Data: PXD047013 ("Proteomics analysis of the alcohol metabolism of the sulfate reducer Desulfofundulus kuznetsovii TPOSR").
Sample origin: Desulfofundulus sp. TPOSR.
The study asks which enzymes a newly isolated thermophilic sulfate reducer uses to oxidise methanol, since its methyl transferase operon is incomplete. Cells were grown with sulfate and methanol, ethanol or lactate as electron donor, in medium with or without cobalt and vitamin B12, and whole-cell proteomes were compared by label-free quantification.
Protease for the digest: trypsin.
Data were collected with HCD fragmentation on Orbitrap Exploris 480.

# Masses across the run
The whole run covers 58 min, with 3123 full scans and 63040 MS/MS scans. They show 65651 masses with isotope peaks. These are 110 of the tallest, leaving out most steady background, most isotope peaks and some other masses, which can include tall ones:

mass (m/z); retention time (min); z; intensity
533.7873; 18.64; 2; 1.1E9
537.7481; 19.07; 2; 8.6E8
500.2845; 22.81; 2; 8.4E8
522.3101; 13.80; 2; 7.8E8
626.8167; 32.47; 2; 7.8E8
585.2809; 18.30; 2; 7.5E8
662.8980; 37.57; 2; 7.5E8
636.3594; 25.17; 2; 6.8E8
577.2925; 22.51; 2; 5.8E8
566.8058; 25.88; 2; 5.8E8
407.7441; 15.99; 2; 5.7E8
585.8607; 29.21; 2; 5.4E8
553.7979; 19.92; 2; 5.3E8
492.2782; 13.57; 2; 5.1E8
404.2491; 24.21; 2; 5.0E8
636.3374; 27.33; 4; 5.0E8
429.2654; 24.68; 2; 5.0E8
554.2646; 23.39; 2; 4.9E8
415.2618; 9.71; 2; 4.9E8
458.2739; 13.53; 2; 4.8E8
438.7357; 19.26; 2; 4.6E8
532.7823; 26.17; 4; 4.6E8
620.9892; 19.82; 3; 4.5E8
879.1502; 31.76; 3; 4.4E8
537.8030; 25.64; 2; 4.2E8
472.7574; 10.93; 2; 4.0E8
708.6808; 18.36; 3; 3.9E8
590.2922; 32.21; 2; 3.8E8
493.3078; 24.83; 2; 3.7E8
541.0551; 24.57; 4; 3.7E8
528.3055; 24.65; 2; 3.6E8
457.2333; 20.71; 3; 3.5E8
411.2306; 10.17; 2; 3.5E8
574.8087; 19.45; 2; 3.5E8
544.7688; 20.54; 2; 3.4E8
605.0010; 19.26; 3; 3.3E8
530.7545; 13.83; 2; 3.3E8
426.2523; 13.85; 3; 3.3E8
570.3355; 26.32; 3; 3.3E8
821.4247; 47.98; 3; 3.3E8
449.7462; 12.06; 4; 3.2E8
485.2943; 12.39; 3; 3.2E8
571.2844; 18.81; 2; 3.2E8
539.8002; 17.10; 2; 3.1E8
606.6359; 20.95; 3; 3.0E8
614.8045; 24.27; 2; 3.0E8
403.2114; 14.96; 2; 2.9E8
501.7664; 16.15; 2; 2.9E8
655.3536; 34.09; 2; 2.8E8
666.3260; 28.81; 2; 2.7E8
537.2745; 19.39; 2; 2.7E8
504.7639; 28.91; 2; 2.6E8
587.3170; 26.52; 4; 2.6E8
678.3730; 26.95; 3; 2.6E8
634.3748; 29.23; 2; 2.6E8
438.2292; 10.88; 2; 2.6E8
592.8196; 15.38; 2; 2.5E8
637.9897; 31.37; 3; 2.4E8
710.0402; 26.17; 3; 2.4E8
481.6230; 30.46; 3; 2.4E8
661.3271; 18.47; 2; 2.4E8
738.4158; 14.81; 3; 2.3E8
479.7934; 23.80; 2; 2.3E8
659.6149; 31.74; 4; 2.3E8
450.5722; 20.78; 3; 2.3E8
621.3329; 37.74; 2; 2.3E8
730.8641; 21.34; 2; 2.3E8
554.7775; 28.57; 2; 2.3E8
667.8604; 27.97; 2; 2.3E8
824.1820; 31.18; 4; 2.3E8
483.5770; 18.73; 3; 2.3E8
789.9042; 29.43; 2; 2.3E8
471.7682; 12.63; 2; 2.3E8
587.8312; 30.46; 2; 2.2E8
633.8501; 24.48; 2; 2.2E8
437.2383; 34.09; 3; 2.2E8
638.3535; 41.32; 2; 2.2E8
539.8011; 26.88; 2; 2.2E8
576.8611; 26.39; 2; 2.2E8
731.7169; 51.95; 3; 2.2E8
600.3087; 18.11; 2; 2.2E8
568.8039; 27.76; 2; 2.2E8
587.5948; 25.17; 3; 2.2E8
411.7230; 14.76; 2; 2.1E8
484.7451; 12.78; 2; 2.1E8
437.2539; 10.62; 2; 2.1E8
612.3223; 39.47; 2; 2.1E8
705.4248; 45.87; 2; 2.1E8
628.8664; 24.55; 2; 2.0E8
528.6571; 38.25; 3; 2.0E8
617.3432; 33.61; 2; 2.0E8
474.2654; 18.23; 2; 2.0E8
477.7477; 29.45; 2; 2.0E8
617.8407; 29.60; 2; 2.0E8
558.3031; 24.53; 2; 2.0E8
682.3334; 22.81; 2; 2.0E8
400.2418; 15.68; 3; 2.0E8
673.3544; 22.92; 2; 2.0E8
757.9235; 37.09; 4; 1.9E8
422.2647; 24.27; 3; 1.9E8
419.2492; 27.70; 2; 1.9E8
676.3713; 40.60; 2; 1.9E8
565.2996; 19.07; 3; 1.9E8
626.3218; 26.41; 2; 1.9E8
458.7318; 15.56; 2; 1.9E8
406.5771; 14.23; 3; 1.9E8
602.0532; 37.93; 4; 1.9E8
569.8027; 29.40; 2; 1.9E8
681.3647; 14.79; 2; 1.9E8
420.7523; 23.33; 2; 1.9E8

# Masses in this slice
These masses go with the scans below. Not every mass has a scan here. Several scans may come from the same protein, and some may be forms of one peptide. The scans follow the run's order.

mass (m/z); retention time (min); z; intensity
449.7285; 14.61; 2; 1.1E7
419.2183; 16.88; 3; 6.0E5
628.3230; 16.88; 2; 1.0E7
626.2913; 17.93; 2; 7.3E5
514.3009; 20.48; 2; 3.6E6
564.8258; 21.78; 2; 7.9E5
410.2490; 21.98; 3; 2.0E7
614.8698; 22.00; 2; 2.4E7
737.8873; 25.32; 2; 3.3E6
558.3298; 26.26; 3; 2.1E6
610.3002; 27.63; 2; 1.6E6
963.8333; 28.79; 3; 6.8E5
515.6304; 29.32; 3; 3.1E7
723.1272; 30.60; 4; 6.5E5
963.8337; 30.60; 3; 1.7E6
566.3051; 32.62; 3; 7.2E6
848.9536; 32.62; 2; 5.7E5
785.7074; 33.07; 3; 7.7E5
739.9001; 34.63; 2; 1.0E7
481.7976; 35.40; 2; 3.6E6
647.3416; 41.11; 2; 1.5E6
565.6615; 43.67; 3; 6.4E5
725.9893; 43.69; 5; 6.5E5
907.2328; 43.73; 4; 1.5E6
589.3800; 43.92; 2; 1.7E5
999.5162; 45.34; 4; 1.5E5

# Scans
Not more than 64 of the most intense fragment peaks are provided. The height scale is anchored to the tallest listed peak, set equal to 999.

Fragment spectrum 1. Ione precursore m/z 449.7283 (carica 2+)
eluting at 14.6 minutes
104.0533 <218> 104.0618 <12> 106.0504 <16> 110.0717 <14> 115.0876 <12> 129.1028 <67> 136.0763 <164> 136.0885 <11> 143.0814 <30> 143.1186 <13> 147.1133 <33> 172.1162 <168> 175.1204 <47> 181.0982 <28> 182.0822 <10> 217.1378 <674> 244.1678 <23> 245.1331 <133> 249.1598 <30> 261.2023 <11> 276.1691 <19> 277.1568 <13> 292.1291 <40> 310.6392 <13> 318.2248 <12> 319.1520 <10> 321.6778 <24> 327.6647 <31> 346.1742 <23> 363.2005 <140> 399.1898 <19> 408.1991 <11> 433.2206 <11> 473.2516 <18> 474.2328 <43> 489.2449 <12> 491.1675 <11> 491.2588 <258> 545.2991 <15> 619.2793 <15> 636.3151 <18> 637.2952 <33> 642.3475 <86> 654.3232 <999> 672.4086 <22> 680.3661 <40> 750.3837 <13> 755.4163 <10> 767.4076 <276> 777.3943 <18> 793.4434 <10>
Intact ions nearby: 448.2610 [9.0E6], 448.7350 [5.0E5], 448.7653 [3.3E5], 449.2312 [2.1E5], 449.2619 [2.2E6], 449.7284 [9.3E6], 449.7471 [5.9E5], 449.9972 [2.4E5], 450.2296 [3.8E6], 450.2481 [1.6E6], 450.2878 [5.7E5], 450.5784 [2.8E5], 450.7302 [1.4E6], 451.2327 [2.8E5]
Best hit: MLYQSTR
Match confidence: 0.99
From: Threonine synthase (SAMN02745219_00187, A0A1M6ALV0, Desulfofundulus thermosubterraneus)
Labelled peaks:
y5: 654.32
a2: 217.14
y6: 767.41
y4: 491.26
imm(M): 104.05
imm(Y): 136.08
y3: 363.20
b2: 245.13
y1: 175.12
y4-NH3: 474.23
internal-YQ: 292.13
y5-NH3: 637.30
y5(2+): 327.66
internal-LY-CO: 249.16
y3-NH3: 346.17
y2: 276.17
y4-H2O: 473.25
y5-H2O: 636.32
y6-NH3: 750.38
internal-LY: 277.16
b3: 408.20
y5-NH3(2+): 319.15

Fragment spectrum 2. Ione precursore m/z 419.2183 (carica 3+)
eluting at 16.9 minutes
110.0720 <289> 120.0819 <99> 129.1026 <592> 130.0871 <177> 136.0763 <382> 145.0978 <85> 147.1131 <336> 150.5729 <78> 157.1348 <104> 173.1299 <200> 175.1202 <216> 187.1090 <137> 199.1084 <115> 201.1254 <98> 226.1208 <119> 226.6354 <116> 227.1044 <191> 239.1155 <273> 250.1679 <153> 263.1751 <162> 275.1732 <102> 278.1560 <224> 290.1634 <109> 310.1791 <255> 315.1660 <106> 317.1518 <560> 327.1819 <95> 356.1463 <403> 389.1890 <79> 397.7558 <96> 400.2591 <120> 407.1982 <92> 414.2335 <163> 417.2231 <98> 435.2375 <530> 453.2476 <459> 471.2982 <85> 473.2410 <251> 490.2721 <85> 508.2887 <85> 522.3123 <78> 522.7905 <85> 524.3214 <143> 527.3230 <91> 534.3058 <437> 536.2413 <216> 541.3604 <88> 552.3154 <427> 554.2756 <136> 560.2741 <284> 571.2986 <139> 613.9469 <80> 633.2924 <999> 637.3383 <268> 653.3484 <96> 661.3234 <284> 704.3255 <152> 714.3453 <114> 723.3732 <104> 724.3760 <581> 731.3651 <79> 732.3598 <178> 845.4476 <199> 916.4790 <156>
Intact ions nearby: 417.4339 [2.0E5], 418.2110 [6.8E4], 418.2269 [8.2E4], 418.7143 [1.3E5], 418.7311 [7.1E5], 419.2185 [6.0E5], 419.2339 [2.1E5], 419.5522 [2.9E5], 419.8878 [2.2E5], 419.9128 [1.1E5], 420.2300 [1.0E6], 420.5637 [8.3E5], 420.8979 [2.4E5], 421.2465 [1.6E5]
Best hit: HTLTVAPEEMK
Match confidence: 0.99
From: Threonine synthase (SAMN02745219_00187, A0A1M6ALV0, Desulfofundulus thermosubterraneus)
Labelled peaks:
y5: 633.29
y1-H2O: 129.10
y5(2+): 317.15
b4-H2O: 435.24
b4: 453.25
b5-H2O: 534.31
b5: 552.32
internal-PEE: 356.15
y1: 147.11
imm(H): 110.07
b2: 239.12
y2: 278.16
y4: 536.24
y1-NH3: 130.09
y6: 704.33
a5: 524.32
y3: 407.20
y3-H2O: 389.19

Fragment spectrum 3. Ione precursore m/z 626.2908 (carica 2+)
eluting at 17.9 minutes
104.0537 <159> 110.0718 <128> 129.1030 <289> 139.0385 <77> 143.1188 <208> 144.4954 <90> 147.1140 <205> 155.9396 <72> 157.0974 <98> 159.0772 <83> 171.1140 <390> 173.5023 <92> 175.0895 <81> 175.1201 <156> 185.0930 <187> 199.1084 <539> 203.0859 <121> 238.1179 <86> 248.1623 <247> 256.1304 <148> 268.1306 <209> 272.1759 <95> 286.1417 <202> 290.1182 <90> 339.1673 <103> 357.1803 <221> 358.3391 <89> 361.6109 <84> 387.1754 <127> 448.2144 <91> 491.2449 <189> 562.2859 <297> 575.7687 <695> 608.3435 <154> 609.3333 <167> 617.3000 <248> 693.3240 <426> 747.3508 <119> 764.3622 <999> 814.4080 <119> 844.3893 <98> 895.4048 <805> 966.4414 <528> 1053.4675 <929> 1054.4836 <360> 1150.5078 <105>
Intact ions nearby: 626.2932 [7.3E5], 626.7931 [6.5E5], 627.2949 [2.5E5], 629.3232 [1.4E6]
Best hit: TPSAMAMANETK
Match confidence: 0.99
From: Putative ABC transport system substrate-binding protein (SAMN02745219_02680, A0A1M6JRJ3, Desulfofundulus thermosubterraneus)
Labelled peaks:
y7: 764.36
y10: 1053.47
y8: 895.40
y11(2+): 575.77
b2: 199.11
y9: 966.44
y6: 693.32
a2: 171.11
y5: 562.29
y1-H2O: 129.10
y2: 248.16
b4: 357.18
b3-H2O: 268.13
y1: 147.11
b3: 286.14
y4: 491.24
internal-PS: 185.09
imm(M): 104.05
internal-PSA: 256.13
internal-AM: 203.09
y11: 1150.51
b4-H2O: 339.17
internal-PS-CO: 157.10
internal-SAM: 290.12
internal-PSA-H2O: 238.12
internal-SA: 159.08
internal-AM-CO: 175.09

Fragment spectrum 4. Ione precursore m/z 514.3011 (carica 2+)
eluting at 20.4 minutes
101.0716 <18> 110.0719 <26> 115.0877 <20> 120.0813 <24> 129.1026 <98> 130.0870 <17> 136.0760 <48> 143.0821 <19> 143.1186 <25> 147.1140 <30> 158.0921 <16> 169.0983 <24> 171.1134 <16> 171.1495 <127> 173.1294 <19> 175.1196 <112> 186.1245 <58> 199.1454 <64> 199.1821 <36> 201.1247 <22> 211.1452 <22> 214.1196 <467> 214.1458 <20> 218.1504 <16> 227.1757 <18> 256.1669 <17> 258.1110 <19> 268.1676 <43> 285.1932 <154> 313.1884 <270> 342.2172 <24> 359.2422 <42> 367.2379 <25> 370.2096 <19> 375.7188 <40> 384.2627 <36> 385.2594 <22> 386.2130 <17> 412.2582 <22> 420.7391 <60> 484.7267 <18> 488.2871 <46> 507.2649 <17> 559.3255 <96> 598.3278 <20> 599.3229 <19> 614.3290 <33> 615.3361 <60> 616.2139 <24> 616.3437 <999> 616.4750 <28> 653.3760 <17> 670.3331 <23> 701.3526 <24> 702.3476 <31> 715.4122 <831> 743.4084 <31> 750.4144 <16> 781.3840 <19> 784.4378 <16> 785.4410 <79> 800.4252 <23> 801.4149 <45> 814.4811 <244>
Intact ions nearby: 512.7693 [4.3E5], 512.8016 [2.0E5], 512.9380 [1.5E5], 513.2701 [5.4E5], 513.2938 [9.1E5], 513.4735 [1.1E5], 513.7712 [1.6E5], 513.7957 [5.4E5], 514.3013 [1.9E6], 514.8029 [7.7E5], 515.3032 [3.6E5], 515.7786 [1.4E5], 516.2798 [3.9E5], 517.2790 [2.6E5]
Best hit: GGVVVGAEIAR
Match confidence: 0.99
From: Predicted phosphoribosyltransferase (SAMN02745219_00803, A0A1M6D3D6, Desulfofundulus thermosubterraneus)
Labelled peaks:
y6: 616.34
y7: 715.41
b3: 214.12
b4: 313.19
y8: 814.48
a4: 285.19
internal-VV-CO: 171.15
y1: 175.12
y5: 559.33
internal-VV: 199.15
a3: 186.12
y4: 488.29
y3: 359.24
a5: 384.26
y3-NH3: 342.22
b5: 412.26
y6-H2O: 598.33
y6-NH3: 599.32
internal-GAE: 258.11
internal-GVV: 256.17
y1-NH3: 158.09

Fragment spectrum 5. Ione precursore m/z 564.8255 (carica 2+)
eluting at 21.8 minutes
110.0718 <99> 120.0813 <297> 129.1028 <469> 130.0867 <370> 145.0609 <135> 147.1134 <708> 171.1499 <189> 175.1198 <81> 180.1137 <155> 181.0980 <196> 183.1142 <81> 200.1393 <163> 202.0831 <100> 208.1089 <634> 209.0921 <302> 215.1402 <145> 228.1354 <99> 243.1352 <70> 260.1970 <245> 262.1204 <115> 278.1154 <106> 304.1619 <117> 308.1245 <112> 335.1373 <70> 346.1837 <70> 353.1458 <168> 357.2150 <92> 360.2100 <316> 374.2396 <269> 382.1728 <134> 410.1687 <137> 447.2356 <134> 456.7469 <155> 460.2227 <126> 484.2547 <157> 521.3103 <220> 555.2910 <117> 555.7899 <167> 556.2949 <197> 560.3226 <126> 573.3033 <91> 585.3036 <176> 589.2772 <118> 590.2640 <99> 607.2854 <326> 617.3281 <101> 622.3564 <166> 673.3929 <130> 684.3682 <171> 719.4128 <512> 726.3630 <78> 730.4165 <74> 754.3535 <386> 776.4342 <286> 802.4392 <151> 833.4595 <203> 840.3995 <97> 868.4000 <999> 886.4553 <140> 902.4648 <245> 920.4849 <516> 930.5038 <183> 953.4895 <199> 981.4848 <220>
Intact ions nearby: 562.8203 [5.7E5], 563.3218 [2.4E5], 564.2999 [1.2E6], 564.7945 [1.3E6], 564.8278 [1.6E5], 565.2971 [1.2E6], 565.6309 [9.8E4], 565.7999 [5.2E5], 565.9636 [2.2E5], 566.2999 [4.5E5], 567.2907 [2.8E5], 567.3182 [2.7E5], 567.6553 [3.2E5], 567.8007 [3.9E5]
Best hit: VVQELLTGRN
Match confidence: 0.90
From: Threonine synthase (SAMN02745219_00187, A0A1M6ALV0, Desulfofundulus thermosubterraneus)
Labelled peaks:
a2: 171.15
y8: 930.50
y8-H2O(2+): 456.75
y7: 802.44
y4: 447.24
y6: 673.39
y5: 560.32
y3: 346.18

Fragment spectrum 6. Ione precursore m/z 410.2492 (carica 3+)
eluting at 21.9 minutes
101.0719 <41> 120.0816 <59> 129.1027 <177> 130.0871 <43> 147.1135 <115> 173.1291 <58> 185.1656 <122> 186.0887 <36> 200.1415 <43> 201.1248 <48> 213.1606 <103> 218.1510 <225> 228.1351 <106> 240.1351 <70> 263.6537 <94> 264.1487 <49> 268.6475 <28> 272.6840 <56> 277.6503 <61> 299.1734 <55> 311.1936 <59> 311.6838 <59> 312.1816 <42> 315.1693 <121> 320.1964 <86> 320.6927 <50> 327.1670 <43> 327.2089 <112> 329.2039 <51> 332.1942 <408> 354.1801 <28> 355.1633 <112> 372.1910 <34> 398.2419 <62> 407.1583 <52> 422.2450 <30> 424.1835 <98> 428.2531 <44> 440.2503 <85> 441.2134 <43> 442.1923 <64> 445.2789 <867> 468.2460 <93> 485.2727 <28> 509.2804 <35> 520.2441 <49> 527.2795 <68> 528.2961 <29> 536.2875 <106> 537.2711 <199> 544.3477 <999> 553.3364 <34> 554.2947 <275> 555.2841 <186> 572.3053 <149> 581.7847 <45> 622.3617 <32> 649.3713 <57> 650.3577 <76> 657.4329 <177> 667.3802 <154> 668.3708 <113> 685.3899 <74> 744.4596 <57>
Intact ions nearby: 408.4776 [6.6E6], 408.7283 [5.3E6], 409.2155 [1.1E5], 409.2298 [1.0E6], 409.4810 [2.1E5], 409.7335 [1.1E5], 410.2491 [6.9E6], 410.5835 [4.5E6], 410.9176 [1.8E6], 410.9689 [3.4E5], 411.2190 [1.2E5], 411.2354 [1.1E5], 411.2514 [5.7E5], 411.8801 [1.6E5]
Best hit: QKDLSIVLNAK
Match confidence: 0.99
From: Putative ABC transport system substrate-binding protein (SAMN02745219_02680, A0A1M6JRJ3, Desulfofundulus thermosubterraneus)
Labelled peaks:
y5: 544.35
y4: 445.28
y3: 332.19
b5-H2O: 554.29
y2: 218.15
b5-NH3: 555.28
y6: 657.43
y1-H2O: 129.10
b6-H2O: 667.38
b5: 572.31
internal-IV-CO: 185.17
y3-NH3: 315.17
y1: 147.11
b6-NH3: 668.37
b3-NH3: 355.16
internal-LN: 228.14
internal-IV: 213.16
b4-NH3: 468.25
b6: 685.39
b2-NH3: 240.14
internal-VLNA: 398.24
b5-H2O(2+): 277.65
y7: 744.46
internal-LNA: 299.17
y2-NH3: 201.12
y4-NH3: 428.25
y2-H2O: 200.14
y1-NH3: 130.09
a1: 101.07
internal-NA: 186.09
b3: 372.19
b3-H2O: 354.18
b4: 485.27

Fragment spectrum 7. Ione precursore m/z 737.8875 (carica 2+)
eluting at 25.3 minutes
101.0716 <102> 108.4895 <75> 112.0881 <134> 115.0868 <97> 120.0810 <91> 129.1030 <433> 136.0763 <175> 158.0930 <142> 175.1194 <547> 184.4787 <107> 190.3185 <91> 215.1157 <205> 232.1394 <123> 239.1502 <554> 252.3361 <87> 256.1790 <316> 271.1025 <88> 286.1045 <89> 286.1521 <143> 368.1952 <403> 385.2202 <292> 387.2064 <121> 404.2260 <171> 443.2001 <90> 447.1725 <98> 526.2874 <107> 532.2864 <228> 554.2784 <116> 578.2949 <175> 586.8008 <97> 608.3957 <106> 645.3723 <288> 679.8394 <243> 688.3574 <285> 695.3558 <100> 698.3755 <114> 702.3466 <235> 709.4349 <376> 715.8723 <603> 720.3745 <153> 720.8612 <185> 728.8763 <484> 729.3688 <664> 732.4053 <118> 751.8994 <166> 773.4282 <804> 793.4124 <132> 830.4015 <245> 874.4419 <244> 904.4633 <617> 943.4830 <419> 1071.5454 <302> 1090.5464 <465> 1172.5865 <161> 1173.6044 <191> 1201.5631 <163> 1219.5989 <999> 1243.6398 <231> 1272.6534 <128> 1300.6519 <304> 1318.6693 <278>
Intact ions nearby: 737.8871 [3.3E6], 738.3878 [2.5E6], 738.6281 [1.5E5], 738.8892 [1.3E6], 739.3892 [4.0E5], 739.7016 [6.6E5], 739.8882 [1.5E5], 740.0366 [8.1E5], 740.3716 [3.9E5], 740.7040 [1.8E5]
Best hit: VREWMGALQTAGR
Match confidence: 0.99
From: Threonine synthase (SAMN02745219_00187, A0A1M6ALV0, Desulfofundulus thermosubterraneus)
Labelled peaks:
y11: 1219.60
y8: 773.43
precursor-NH3(2+): 729.37
y9: 904.46
b2-NH3: 239.15
y1: 175.12
precursor-H2O(2+): 728.88
y10: 1090.55
b8: 943.48
b3-NH3: 368.20
b2: 256.18
b12: 1300.65
b9: 1071.55
b3: 385.22
y6: 645.37
y12(2+): 688.36
b7: 830.40
y12-NH3(2+): 679.84
b5: 702.35
b11: 1243.64
y5: 532.29
y2-NH3: 215.12
b10-NH3(2+): 578.29
y4: 404.23
y11-H2O: 1201.56
b10: 1172.59
y3-NH3: 286.15
y1-NH3: 158.09
imm(R-NH3): 112.09
a12: 1272.65
y2: 232.14
y4-NH3: 387.21
b4-NH3: 554.28
imm(Q): 101.07
internal-EWM: 447.17
b10(2+): 586.80

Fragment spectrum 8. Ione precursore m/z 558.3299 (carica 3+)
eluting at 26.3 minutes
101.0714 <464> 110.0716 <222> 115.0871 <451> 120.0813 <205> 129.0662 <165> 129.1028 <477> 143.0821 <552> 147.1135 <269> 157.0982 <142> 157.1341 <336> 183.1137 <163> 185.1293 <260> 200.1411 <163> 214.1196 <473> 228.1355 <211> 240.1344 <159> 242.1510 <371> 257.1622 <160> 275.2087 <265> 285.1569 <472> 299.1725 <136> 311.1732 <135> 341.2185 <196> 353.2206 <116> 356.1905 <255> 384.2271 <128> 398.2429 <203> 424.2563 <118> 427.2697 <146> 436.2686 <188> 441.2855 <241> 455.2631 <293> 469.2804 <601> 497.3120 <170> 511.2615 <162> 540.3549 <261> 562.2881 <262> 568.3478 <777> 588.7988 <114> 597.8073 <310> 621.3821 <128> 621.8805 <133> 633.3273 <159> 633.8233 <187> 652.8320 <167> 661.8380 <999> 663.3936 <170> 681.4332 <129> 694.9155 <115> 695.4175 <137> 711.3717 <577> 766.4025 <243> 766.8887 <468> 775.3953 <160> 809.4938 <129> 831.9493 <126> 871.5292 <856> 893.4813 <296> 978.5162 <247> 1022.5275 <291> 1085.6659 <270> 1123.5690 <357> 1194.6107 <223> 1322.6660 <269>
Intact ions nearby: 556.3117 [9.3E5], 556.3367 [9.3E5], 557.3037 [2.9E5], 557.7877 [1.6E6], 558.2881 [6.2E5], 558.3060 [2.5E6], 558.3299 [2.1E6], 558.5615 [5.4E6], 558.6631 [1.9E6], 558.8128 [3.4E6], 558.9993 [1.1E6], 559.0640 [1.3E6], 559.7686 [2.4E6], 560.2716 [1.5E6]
Best hit: AAAAFGVTIPEELKKK
Match confidence: 0.99
From: Putative ABC transport system substrate-binding protein (SAMN02745219_02680, A0A1M6JRJ3, Desulfofundulus thermosubterraneus)
Labelled peaks:
y7: 871.53
b2: 143.08
y1-H2O: 129.10
b3: 214.12
b4: 285.16
a2: 115.09
y9: 1085.67
y1: 147.11
y2: 275.21
imm(F): 120.08
y7(2+): 436.27
a4: 257.16
y12(2+) isotope: 695.42
y11(2+) isotope: 621.88
y11(2+): 621.38
y12(2+): 694.92
Likely co-fragmented peptide: LAGGVAVIQVGAATETEMKEKK (4+, m/z 558.31): b2 185.13, b3 242.15, b4 299.17, b5 398.24, b6 469.28, b7 568.35, y5 663.39, b8 681.43, b9 809.49, y7 893.48, y8 1022.53, y9 1123.57, y10 1194.61, y12 1322.67

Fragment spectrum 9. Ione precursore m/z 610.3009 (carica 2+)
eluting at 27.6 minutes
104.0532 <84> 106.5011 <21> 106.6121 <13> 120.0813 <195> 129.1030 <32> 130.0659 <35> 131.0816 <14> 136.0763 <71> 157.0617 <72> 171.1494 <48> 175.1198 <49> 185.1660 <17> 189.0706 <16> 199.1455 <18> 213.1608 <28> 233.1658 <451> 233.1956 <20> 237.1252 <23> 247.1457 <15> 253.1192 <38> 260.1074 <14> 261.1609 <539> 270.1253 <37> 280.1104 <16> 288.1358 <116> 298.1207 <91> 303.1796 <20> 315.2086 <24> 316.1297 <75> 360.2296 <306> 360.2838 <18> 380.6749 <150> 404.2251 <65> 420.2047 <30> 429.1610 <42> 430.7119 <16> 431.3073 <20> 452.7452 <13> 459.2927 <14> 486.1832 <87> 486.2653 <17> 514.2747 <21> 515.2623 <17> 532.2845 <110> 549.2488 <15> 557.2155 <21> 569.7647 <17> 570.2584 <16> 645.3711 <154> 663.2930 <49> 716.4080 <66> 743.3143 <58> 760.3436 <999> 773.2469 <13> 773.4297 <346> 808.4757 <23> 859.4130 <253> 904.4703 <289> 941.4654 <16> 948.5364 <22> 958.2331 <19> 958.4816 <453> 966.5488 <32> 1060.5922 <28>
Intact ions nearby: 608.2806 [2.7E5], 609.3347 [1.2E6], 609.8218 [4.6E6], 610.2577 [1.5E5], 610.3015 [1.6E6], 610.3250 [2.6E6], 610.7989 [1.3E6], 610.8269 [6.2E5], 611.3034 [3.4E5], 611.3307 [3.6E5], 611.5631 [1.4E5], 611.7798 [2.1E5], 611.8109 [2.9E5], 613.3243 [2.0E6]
Compared with scan 7, the neutral mass is about 255.17 Da lighter. Shared peaks include scan 7's y1, y4, y5, y6, y8 and y9.
Best hit: EWMGALQTAGR
Match confidence: 0.99
From: Threonine synthase (SAMN02745219_00187, A0A1M6ALV0, Desulfofundulus thermosubterraneus)
Labelled peaks:
y8: 773.43
y9: 904.47
y6: 645.37
a2: 288.14
y5: 532.28
b2-H2O: 298.12
b4-H2O: 486.18
imm(M): 104.05
b2: 316.13
y7: 716.41
y4: 404.23
y1: 175.12
b3-H2O: 429.16
b5-H2O: 557.22
y5-H2O: 514.27
y3: 303.18
y5-NH3: 515.26
internal-MGA: 260.11
Likely co-fragmented peptide: FIVVPNEMNR (2+, m/z 609.82): b2 261.16, b3 360.23, y3 420.20, y4 549.25, y5 663.29, y6 760.34, y7 859.41, y8 958.48

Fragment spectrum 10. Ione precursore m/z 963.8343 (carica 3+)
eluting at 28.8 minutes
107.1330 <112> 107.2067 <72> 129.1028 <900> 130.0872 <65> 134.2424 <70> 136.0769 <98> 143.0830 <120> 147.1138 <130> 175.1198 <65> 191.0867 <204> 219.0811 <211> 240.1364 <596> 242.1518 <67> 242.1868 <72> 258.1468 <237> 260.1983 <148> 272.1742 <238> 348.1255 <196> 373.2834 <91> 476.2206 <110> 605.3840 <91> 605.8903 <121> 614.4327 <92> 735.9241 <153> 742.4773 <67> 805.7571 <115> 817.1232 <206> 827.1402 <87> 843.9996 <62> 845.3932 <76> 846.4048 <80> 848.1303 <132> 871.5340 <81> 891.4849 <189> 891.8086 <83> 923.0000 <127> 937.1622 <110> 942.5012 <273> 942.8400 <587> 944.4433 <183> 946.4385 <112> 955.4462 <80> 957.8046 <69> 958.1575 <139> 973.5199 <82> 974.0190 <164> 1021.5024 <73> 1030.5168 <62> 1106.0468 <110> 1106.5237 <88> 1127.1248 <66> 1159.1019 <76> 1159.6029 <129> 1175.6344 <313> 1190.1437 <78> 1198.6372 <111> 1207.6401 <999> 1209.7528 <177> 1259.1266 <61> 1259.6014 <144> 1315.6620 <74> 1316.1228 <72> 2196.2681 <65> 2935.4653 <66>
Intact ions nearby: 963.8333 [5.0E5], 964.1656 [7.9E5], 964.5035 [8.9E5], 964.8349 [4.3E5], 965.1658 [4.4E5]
Best hit: SMEKPGTNVTGTTDM[Oxidation]NPIKEQLQLLK
Match confidence: 0.99
From: Putative ABC transport system substrate-binding protein (SAMN02745219_02680, A0A1M6JRJ3, Desulfofundulus thermosubterraneus)
Labelled peaks:
y22(2+): 1207.64
y1-H2O: 129.10
internal-VTG-H2O: 240.14
precursor-CH4SO(3+) isotope: 942.84
y22-CH4SO(2+): 1175.63
precursor-CH4SO(3+): 942.50
internal-VTG: 258.15
b2: 219.08
a2: 191.09
b3: 348.13
b9: 944.44
y10: 1209.75
y17(2+) isotope: 974.02
y12(2+): 735.92
y2: 260.20
precursor-NH3(3+): 958.16
y23(3+): 848.13
y1: 147.11
y21(2+) isotope: 1159.60
y16(2+): 923.00
y10(2+) isotope: 605.89
y22-H2O(2+): 1198.64
b4: 476.22
y5: 614.43
y10(2+): 605.38
y3: 373.28
y17(2+): 973.52
y7: 871.53
b8: 845.39
y21(2+): 1159.10
b24(2+): 1315.66
y2-H2O: 242.19
y6: 742.48
y1-NH3: 130.09
b23(2+): 1259.13

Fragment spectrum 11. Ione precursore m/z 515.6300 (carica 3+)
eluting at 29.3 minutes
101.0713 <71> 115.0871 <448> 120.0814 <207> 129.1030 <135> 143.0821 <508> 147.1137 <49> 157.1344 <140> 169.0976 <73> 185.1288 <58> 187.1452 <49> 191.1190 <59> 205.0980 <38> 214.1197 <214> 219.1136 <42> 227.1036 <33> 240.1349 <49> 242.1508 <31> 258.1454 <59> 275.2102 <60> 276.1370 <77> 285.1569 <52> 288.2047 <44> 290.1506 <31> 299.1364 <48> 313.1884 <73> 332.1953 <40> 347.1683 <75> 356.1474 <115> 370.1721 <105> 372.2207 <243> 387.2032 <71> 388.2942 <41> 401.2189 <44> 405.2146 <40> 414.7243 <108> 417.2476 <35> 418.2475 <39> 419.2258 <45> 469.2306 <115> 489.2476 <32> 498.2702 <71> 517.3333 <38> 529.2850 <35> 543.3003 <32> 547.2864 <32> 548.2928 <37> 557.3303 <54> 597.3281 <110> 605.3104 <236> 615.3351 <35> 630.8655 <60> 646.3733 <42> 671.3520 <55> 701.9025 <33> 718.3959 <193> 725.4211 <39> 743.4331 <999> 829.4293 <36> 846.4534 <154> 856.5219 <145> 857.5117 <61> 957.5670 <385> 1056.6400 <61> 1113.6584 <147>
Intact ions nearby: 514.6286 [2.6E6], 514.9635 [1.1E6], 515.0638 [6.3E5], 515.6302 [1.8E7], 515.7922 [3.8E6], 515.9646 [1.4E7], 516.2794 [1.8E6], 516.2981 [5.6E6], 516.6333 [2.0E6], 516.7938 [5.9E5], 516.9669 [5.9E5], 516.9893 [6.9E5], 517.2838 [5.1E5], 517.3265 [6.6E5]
Compared with scan 8, the neutral mass is about 128.10 Da lighter. Recurring here: that scan's b2, b3, b4, y1 and y2. Moved by the same mass, divided by the ion's charge: scan 8's y7 to 743.43 (y6 here), y7(2+) to 372.22 (y6(2+) here), y9 to 957.57 (y8 here), y11(2+) to 557.33 (y10(2+) here), y12(2+) to 630.87 (y11(2+) here).
Best hit: AAAAFGVTIPEELKK
Match confidence: 0.99
From: Putative ABC transport system substrate-binding protein (SAMN02745219_02680, A0A1M6JRJ3, Desulfofundulus thermosubterraneus)
Labelled peaks:
y6: 743.43
b2: 143.08
a2: 115.09
y8: 957.57
y6(2+): 372.22
b3: 214.12
imm(F): 120.08
y10: 1113.66
y7: 856.52
y1-H2O: 129.10
internal-PEE: 356.15
internal-IPEE: 469.23
internal-PEELK: 597.33
internal-AFG: 276.14
y9: 1056.64
y2: 275.21
y11(2+): 630.87
internal-AF-CO: 191.12
internal-GVT: 258.15
b8-H2O: 671.35
y10(2+): 557.33
b4: 285.16
internal-GVT-H2O: 240.13
y1: 147.11
y5: 646.37
internal-AF: 219.11
y3: 388.29
internal-FGVT: 405.21
y6-H2O: 725.42
internal-FG: 205.10
y4: 517.33
internal-PE: 227.10
y13(2+): 701.90
b6: 489.25
internal-AAF: 290.15
Likely co-fragmented peptide: AIQLGMELR (2+, m/z 515.79): b2 185.13, y2 288.20, b3 313.19, y3 417.25, y4 548.29, y5 605.31, y6 718.40, y7 846.45

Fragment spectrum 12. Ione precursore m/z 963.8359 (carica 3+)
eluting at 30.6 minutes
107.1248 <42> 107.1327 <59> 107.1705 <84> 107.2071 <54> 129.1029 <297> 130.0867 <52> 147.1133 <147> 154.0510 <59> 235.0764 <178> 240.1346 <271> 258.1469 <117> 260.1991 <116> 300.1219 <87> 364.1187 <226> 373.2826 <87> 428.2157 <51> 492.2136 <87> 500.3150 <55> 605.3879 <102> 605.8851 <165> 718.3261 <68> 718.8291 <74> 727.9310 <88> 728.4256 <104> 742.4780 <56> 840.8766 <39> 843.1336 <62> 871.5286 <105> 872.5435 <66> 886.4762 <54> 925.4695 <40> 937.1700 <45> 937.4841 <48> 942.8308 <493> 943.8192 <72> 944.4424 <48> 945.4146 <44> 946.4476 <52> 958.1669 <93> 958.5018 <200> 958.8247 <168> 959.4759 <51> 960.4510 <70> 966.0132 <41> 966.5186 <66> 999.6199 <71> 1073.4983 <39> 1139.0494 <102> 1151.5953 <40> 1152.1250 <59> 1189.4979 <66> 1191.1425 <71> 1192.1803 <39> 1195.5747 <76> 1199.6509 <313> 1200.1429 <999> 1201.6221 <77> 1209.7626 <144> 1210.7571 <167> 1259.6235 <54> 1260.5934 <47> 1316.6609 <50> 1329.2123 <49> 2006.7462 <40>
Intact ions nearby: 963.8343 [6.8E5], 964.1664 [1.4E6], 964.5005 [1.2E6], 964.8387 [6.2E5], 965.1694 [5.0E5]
Same precursor as scan 10, but 2 min later. A modification may sit on another residue here, which would move the fragments between the two sites. Recurring here: scan 10's y1, y2, y3, y6, y7, y10 and y10(2+).
Best hit: SM[Oxidation]EKPGTNVTGTTDMNPIKEQLQLLK
Match confidence: 0.99
From: Putative ABC transport system substrate-binding protein (SAMN02745219_02680, A0A1M6JRJ3, Desulfofundulus thermosubterraneus)
Labelled peaks:
y22(2+): 1199.65
y1-H2O: 129.10
internal-VTG-H2O: 240.13
b3: 364.12
precursor-NH3(3+) isotope: 958.50
b2: 235.08
y10 isotope: 1210.76
y1: 147.11
y10: 1209.76
internal-VTG: 258.15
y2: 260.20
y7: 871.53
y10(2+): 605.39
precursor-NH3(3+): 958.17
y12(2+): 727.93
b3-CH4SO: 300.12
y3: 373.28
b4: 492.21
b14(2+) isotope: 718.83
y22-NH3(2+): 1191.14
y8: 999.62
b9: 960.45
b14(2+): 718.33
y6: 742.48
y8(2+): 500.32
y15(2+): 886.48
y1-NH3: 130.09
b4-CH4SO: 428.22
b16(2+): 840.88

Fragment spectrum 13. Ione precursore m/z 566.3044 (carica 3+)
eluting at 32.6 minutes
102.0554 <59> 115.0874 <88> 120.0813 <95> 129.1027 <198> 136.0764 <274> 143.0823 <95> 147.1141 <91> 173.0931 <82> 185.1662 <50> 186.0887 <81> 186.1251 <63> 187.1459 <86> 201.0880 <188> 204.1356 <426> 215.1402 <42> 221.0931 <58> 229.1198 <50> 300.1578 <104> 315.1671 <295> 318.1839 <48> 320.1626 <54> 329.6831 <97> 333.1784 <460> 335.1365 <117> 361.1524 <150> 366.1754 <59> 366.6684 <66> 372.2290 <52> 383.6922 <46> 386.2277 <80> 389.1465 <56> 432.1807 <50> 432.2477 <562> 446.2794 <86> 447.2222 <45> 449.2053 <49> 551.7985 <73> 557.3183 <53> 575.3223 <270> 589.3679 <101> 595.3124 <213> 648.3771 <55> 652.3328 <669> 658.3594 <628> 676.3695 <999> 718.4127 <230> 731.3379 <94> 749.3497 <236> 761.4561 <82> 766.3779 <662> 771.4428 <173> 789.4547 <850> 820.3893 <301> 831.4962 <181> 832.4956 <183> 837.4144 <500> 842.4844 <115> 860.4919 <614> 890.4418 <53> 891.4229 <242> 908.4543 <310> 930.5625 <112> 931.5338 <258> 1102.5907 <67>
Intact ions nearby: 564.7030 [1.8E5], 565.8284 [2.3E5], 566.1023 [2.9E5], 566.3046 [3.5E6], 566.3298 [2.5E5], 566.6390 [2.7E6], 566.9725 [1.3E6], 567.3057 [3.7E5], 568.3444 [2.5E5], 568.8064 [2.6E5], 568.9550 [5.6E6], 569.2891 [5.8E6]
Best hit: KGFLETLAANGYVEGK
Match confidence: 0.99
From: Putative ABC transport system substrate-binding protein (SAMN02745219_02680, A0A1M6JRJ3, Desulfofundulus thermosubterraneus)
Labelled peaks:
b6: 676.37
b7: 789.45
y6: 652.33
y7: 766.38
b6-H2O: 658.36
b8: 860.49
y4: 432.25
y8: 837.41
y3: 333.18
y2: 204.14
y9: 908.45
y8-NH3: 820.39
y3-H2O: 315.17
imm(Y): 136.08
b5: 575.32
b9: 931.53
y9-NH3: 891.42
y7-NH3: 749.35
y5: 595.31
y1-H2O: 129.10
a8: 832.50
b7-H2O: 771.44
internal-NGY: 335.14
b8-H2O: 842.48
b6-H2O(2+): 329.68
internal-AA: 143.08
imm(F): 120.08
y1: 147.11
internal-AA-CO: 115.09
b4: 446.28
internal-TL-CO: 187.15
a7: 761.46
internal-AN: 186.09
b7-H2O(2+): 386.23
b11(2+): 551.80
b11: 1102.59
b2: 186.13
imm(E): 102.06
internal-GY: 221.09
a6: 648.38
internal-GYV: 320.16
y9-H2O: 890.44
internal-VE: 229.12
internal-GYVE: 449.21
internal-GFL: 318.18
y7(2+): 383.69
internal-TL: 215.14
Likely co-fragmented peptide: AEVIESLLTR (2+, m/z 565.83): b2 201.09, b3 300.16, y5 589.37, y6 718.41, y7 831.50, y8 930.56

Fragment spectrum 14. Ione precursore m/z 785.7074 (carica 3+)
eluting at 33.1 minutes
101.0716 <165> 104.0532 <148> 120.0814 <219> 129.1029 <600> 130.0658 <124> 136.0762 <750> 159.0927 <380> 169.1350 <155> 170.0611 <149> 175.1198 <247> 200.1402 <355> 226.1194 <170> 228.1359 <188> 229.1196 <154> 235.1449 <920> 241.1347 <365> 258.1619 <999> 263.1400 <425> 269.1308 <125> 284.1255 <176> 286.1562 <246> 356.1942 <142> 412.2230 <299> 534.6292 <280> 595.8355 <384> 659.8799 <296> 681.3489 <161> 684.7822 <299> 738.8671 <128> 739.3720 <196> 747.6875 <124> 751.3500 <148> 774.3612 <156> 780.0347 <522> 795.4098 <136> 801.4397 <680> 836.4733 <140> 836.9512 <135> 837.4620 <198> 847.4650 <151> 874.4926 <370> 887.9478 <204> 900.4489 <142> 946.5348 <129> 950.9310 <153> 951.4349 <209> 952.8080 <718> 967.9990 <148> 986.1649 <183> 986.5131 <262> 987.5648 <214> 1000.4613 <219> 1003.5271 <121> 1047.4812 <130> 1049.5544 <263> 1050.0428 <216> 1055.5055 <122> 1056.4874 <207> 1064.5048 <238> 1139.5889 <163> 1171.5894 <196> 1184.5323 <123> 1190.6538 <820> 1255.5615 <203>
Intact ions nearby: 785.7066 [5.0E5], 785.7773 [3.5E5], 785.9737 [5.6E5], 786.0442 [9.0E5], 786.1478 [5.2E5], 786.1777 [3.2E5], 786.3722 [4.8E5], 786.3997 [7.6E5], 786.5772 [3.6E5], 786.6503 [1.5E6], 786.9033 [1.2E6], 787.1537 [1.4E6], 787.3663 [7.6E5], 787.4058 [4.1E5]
Best hit: no peptide assigned

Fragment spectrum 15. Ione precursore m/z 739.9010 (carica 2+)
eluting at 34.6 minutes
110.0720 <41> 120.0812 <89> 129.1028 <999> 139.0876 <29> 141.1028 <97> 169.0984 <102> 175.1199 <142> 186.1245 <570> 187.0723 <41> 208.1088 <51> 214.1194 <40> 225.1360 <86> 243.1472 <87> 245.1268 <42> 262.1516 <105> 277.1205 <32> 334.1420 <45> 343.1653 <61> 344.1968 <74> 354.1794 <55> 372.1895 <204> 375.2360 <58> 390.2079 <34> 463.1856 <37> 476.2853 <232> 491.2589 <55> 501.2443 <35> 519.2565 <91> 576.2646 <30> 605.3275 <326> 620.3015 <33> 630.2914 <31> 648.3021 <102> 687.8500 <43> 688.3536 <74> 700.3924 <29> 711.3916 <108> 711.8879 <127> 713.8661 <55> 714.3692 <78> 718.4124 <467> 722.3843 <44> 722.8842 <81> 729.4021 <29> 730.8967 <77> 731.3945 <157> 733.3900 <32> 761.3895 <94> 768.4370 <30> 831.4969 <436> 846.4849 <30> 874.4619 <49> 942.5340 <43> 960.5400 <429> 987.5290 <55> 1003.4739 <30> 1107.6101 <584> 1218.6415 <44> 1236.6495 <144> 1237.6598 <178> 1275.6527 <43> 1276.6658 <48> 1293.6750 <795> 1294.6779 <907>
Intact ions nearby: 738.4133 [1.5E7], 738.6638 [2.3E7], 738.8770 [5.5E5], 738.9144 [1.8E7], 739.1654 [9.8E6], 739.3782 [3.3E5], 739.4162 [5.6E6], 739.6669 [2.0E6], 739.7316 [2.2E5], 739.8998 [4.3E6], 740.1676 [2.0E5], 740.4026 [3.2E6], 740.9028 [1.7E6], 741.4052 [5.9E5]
Best hit: GKGEFELLETLSR
Match confidence: 0.99
From: Threonine synthase (SAMN02745219_00187, A0A1M6ALV0, Desulfofundulus thermosubterraneus)
Labelled peaks:
y11 isotope: 1294.68
y11: 1293.68
y9: 1107.61
b2: 186.12
y6: 718.41
y7: 831.50
y8: 960.54
y5: 605.33
y4: 476.29
b4: 372.19
y10 isotope: 1237.66
y10: 1236.65
y1: 175.12
y12(2+) isotope: 711.89
y12(2+): 711.39
y2: 262.15
b2-NH3: 169.10
b6: 648.30
b7: 761.39
b5: 519.26
imm(F): 120.08
b3: 243.15
b3-H2O: 225.14
precursor-H2O(2+): 730.90
a4: 344.20
y3: 375.24
b4-H2O: 354.18
y11-H2O isotope: 1276.67
internal-GEF: 334.14
y10-H2O: 1218.64
y8-H2O: 942.53
y11-H2O: 1275.65
y2-NH3: 245.13
internal-GE: 187.07
internal-GEFE: 463.19
b5-H2O: 501.24
internal-EF: 277.12
a7: 733.39
b6-H2O: 630.29

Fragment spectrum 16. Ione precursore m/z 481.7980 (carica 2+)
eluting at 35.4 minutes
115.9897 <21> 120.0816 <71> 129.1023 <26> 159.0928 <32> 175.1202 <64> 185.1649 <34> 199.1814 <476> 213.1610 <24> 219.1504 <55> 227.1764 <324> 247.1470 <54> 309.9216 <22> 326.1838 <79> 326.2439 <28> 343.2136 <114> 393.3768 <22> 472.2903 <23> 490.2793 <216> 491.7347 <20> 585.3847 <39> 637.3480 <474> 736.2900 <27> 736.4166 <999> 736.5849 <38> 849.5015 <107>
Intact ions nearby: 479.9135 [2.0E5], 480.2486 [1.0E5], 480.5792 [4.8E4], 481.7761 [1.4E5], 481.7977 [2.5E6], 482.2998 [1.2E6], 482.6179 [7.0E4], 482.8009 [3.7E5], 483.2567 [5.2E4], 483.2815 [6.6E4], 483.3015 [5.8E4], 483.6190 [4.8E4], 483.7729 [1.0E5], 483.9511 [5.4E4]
Best hit: IIVFFPAR
Match confidence: 0.99
From: Threonine synthase (SAMN02745219_00187, A0A1M6ALV0, Desulfofundulus thermosubterraneus)
Labelled peaks:
y6: 736.42
a2: 199.18
y5: 637.35
b2: 227.18
y4: 490.28
y3: 343.21
y7: 849.50
y3-NH3: 326.18
imm(F): 120.08
y1: 175.12
internal-VF-CO: 219.15
internal-VF: 247.15
internal-IV-CO: 185.16
b3: 326.24
internal-IV: 213.16

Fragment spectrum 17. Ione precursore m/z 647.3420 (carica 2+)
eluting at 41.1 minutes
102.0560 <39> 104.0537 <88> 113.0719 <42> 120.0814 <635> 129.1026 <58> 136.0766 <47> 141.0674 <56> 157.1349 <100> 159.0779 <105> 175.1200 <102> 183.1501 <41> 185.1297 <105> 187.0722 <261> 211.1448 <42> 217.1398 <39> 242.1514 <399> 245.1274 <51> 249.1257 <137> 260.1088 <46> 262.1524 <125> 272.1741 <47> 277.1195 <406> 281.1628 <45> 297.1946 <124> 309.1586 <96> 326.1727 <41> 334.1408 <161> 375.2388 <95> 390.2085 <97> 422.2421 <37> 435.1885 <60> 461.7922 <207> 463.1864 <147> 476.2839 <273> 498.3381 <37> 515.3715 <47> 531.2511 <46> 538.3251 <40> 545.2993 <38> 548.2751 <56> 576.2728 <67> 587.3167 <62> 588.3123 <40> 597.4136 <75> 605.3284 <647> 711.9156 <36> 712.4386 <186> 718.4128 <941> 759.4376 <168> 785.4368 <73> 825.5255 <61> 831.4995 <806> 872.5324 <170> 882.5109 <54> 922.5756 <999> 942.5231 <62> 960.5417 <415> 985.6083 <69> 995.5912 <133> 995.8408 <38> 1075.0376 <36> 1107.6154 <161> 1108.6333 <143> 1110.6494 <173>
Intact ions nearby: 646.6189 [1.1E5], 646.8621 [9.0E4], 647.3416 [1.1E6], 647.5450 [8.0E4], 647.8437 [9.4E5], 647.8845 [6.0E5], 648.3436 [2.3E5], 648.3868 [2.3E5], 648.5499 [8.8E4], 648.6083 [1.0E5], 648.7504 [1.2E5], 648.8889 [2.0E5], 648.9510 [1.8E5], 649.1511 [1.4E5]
Compared with scan 15, the neutral mass is about 185.12 Da lighter. The peaks in common include that scan's y2, y3, y4, y5, y6, y7, y8 and y9. Shifted by that mass: that scan's b4 to 187.07 (b2 here), b5 to 334.14 (b3 here), b6 to 463.19 (b4 here), b7 to 576.27 (b5 here).
Best hit: GEFELLETLSR
Match confidence: 0.99
From: Threonine synthase (SAMN02745219_00187, A0A1M6ALV0, Desulfofundulus thermosubterraneus)
Labelled peaks:
y6: 718.41
y7: 831.50
y5: 605.33
imm(F): 120.08
y8: 960.54
internal-EF: 277.12
y4: 476.28
b2: 187.07
y9: 1107.62
b3: 334.14
b4: 463.19
internal-EF-CO: 249.13
y2: 262.15
a2: 159.08
y1: 175.12
y3: 375.24
b5: 576.27
y5-H2O: 587.32
y8-H2O: 942.52
a4: 435.19
a5: 548.28
y2-NH3: 245.13
imm(E): 102.06
y9-H2O(2+): 545.30

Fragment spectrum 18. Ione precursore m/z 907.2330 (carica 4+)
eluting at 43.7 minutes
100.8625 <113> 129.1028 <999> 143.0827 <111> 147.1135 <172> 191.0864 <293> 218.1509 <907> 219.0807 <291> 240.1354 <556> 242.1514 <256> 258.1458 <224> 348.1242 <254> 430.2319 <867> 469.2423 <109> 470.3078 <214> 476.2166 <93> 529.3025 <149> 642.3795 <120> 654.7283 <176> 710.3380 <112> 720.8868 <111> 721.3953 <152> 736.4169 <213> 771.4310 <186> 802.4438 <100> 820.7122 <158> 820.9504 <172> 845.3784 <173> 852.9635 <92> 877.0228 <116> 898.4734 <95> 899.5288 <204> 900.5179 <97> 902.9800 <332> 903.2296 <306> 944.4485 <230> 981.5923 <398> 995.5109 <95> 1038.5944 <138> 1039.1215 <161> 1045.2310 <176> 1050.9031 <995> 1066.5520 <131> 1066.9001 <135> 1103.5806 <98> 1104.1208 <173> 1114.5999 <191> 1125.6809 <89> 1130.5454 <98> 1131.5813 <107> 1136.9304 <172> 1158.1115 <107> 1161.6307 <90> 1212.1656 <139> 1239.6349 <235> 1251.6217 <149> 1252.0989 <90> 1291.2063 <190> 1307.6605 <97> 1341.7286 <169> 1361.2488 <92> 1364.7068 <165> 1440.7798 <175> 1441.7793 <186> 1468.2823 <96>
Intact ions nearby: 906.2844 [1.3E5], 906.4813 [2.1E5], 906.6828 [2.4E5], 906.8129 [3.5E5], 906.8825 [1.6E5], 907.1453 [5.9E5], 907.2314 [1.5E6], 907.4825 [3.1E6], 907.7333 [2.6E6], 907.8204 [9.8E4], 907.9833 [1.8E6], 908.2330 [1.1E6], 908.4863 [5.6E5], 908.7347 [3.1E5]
Against scan 10, this peptide measures about 736.42 Da heavier. Shared peaks include scan 10's b2, b3, b4, b8, b9 and y1. Moved by the same mass, divided by the ion's charge: scan 10's y12(2+) to 1104.12 (y19(2+) here), y16(2+) to 1291.21 (y23(2+) here), y17(2+) to 1341.73 (y24(2+) here).
Best hit: SMEKPGTNVTGTTDMNPIKEQLQLLKELVPDAK
Match confidence: 0.99
From: Putative ABC transport system substrate-binding protein (SAMN02745219_02680, A0A1M6JRJ3, Desulfofundulus thermosubterraneus)
Labelled peaks:
y1-H2O: 129.10
y29(3+): 1050.90
y2: 218.15
y4: 430.23
internal-EK-H2O: 240.14
y17(2+): 981.59
precursor-NH3(4+): 902.98
precursor-NH3(4+) isotope: 903.23
a2: 191.09
b2: 219.08
internal-QL: 242.15
b3: 348.12
b9: 944.45
internal-EK: 258.15
y19(3+): 736.42
y8: 899.53
y23(2+): 1291.21
y7: 771.43
y17(3+): 654.73
y19(2+): 1104.12
b8: 845.38
b31(3+): 1136.93
y1: 147.11
y24(2+): 1341.73
y5: 529.30
y21(2+): 1212.17
y18(2+): 1038.59
y6: 642.38
b14(2+): 710.34
internal-PGTNV: 469.24
b21(2+): 1130.55
b24(2+): 1307.66
b27(3+): 995.51
b4: 476.22
y20(2+): 1161.63
y10: 1125.68

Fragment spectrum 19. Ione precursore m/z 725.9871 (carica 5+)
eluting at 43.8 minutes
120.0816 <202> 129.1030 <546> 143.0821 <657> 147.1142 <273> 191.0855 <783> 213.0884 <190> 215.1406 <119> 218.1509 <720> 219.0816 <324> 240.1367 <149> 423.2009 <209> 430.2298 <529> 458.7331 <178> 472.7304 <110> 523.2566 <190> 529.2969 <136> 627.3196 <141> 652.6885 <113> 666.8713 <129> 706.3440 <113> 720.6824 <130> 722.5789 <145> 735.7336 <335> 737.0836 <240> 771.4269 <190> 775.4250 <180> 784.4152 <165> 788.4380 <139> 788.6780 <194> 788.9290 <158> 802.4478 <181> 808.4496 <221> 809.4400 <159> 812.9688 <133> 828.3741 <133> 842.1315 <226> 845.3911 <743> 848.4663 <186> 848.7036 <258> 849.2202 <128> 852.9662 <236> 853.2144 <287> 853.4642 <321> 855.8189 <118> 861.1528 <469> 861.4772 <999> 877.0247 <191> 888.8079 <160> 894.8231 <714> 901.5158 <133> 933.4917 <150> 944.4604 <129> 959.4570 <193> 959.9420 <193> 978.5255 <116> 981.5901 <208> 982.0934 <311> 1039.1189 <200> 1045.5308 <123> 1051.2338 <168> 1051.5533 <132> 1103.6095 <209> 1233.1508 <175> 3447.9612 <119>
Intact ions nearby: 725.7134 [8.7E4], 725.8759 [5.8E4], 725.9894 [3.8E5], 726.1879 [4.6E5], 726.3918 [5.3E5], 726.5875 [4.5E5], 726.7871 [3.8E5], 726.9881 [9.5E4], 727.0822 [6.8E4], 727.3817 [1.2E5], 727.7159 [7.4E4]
Same neutral mass as scan 18, at another charge and at about the same time. The peaks in common include scan 18's b8, b9, y1, y2, y4, y5, y7 and y17(2+).
Best hit: SMEKPGTNVTGTTDMNPIKEQLQLLKELVPDAK
Match confidence: 0.90
From: Putative ABC transport system substrate-binding protein (SAMN02745219_02680, A0A1M6JRJ3, Desulfofundulus thermosubterraneus)
Labelled peaks:
a2: 191.09
b8: 845.39
y2: 218.15
y24(3+): 894.82
y1-H2O: 129.10
y4: 430.23
y23(3+): 861.15
b2: 219.08
y17(2+) isotope: 982.09
y1: 147.11
y22(3+): 842.13
y21(3+): 808.45
b8(2+): 423.20
y17(2+): 981.59
y7: 771.43
b10(2+): 523.26
precursor-NH3(5+): 722.58
y5: 529.30
b9: 944.46
b9(2+): 472.73

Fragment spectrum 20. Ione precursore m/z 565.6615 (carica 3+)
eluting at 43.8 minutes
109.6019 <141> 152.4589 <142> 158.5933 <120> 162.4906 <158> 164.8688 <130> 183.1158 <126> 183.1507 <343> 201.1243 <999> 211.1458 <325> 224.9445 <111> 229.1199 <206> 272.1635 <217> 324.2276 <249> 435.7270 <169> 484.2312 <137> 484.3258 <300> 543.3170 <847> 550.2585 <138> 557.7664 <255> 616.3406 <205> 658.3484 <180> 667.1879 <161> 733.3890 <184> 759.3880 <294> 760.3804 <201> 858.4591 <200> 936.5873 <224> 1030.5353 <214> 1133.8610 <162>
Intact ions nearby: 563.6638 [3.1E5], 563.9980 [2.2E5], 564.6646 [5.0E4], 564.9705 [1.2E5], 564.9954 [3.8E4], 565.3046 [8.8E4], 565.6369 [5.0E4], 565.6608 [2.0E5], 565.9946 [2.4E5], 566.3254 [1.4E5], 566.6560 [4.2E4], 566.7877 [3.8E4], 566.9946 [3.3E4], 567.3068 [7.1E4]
Best hit: DIPILITAVTDPVEAK
Match confidence: 0.90
From: Putative ABC transport system substrate-binding protein (SAMN02745219_02680, A0A1M6JRJ3, Desulfofundulus thermosubterraneus)
Labelled peaks:
a2: 201.12
y5: 543.32
internal-IP-CO: 183.15
internal-IP: 211.15
y7: 759.39
internal-IPI: 324.23
b9: 936.59
y5(2+): 272.16
y10: 1030.54
b2: 229.12
y8: 858.46
y6: 658.35

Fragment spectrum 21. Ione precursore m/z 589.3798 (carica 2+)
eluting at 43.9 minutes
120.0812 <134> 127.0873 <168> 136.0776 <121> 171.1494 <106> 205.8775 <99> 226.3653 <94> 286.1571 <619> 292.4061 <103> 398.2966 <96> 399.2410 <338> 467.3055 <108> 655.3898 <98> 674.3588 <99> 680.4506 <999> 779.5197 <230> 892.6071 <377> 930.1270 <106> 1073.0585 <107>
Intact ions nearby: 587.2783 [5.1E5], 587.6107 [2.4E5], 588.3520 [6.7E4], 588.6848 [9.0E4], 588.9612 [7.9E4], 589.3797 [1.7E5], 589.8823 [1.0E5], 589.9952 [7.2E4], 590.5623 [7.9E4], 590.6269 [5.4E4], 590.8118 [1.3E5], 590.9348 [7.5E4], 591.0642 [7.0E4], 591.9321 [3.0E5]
Best hit: VWLVPVPVLR
Match confidence: 0.90
From: CRISPR-associated protein Csx14 (GFC01_14235, A0A6N7ITI7, Desulfofundulus thermobenzoicus)
Labelled peaks:
y6: 680.45
b2: 286.16
y8: 892.61
b3: 399.24
y7: 779.52
y4-NH3: 467.31

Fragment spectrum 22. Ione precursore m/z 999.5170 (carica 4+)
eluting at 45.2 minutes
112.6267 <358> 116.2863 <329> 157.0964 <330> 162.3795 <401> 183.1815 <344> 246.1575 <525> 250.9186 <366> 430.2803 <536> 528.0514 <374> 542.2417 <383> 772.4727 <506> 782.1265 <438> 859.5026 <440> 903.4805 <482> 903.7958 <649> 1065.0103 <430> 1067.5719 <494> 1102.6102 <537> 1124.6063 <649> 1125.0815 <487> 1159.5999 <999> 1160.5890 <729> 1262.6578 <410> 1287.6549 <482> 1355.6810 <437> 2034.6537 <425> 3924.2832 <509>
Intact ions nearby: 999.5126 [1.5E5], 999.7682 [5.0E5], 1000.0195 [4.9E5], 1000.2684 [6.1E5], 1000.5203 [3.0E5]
Best hit: KGFLETLAANGYVEGKNLQVDFQNAQGDQSTLQAIAR
Match confidence: 0.60
Competing matches: anything else (0.40)
From: Putative ABC transport system substrate-binding protein (SAMN02745219_02680, A0A1M6JRJ3, Desulfofundulus thermosubterraneus), if the peptide is right
Labelled peaks:
y11: 1159.60
b21(2+): 1124.61
b11: 1102.61
y4: 430.28
y2: 246.16
y7: 772.47
b25(3+): 903.48
y12: 1287.65
y8: 859.50

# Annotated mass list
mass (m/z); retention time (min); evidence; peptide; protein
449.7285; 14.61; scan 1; MLYQSTR; Threonine synthase (A0A1M6ALV0)
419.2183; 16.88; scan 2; HTLTVAPEEMK; Threonine synthase (A0A1M6ALV0)
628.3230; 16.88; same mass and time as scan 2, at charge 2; HTLTVAPEEMK; Threonine synthase (A0A1M6ALV0)
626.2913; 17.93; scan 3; TPSAMAMANETK; Putative ABC transport system substrate-binding protein (A0A1M6JRJ3)
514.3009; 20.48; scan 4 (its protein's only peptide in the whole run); GGVVVGAEIAR; Predicted phosphoribosyltransferase (A0A1M6D3D6) (rests on one peptide)
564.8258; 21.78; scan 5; VVQELLTGRN; Threonine synthase (A0A1M6ALV0)
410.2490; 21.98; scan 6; QKDLSIVLNAK; Putative ABC transport system substrate-binding protein (A0A1M6JRJ3)
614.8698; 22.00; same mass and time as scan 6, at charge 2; QKDLSIVLNAK; Putative ABC transport system substrate-binding protein (A0A1M6JRJ3)
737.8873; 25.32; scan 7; VREWMGALQTAGR; Threonine synthase (A0A1M6ALV0)
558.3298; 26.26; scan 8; AAAAFGVTIPEELKKK; Putative ABC transport system substrate-binding protein (A0A1M6JRJ3)
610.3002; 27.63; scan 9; EWMGALQTAGR; Threonine synthase (A0A1M6ALV0)
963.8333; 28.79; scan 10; SMEKPGTNVTGTTDM[Oxidation]NPIKEQLQLLK; Putative ABC transport system substrate-binding protein (A0A1M6JRJ3)
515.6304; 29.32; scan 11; AAAAFGVTIPEELKK; Putative ABC transport system substrate-binding protein (A0A1M6JRJ3)
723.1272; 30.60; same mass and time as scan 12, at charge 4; SM[Oxidation]EKPGTNVTGTTDMNPIKEQLQLLK; Putative ABC transport system substrate-binding protein (A0A1M6JRJ3)
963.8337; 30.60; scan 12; SM[Oxidation]EKPGTNVTGTTDMNPIKEQLQLLK; Putative ABC transport system substrate-binding protein (A0A1M6JRJ3)
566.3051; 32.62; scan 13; KGFLETLAANGYVEGK; Putative ABC transport system substrate-binding protein (A0A1M6JRJ3)
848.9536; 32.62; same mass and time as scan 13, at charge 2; KGFLETLAANGYVEGK; Putative ABC transport system substrate-binding protein (A0A1M6JRJ3)
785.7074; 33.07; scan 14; unassigned; -
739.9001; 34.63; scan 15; GKGEFELLETLSR; Threonine synthase (A0A1M6ALV0)
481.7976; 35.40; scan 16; IIVFFPAR; Threonine synthase (A0A1M6ALV0)
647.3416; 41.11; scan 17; GEFELLETLSR; Threonine synthase (A0A1M6ALV0)
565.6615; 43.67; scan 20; DIPILITAVTDPVEAK; Putative ABC transport system substrate-binding protein (A0A1M6JRJ3)
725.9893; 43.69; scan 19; SMEKPGTNVTGTTDMNPIKEQLQLLKELVPDAK; Putative ABC transport system substrate-binding protein (A0A1M6JRJ3)
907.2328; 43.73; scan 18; SMEKPGTNVTGTTDMNPIKEQLQLLKELVPDAK; Putative ABC transport system substrate-binding protein (A0A1M6JRJ3)
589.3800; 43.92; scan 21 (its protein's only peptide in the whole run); VWLVPVPVLR; CRISPR-associated protein Csx14 (A0A6N7ITI7) (rests on one peptide)
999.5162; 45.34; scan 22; KGFLETLAANGYVEGKNLQVDFQNAQGDQSTLQAIAR (uncertain); Putative ABC transport system substrate-binding protein (A0A1M6JRJ3), if the peptide is right

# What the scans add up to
- Scans 1, 2, 5, 7, 9, 15, 16 and 17: 8 peptides of Threonine synthase (SAMN02745219_00187, A0A1M6ALV0, Desulfofundulus thermosubterraneus). These scans cover residues 1-7, 163-170, 345-357, 448-460, 480-490 and 492-501 of its 501 residues.
- Scans 3, 6, 8, 10, 11, 12, 13, 18, 19 and 20: 8 peptides of Putative ABC transport system substrate-binding protein (SAMN02745219_02680, A0A1M6JRJ3, Desulfofundulus thermosubterraneus). These scans cover residues 54-69, 105-132, 136-168 and 298-324 of its 330 residues. Scan 22 may belong here too.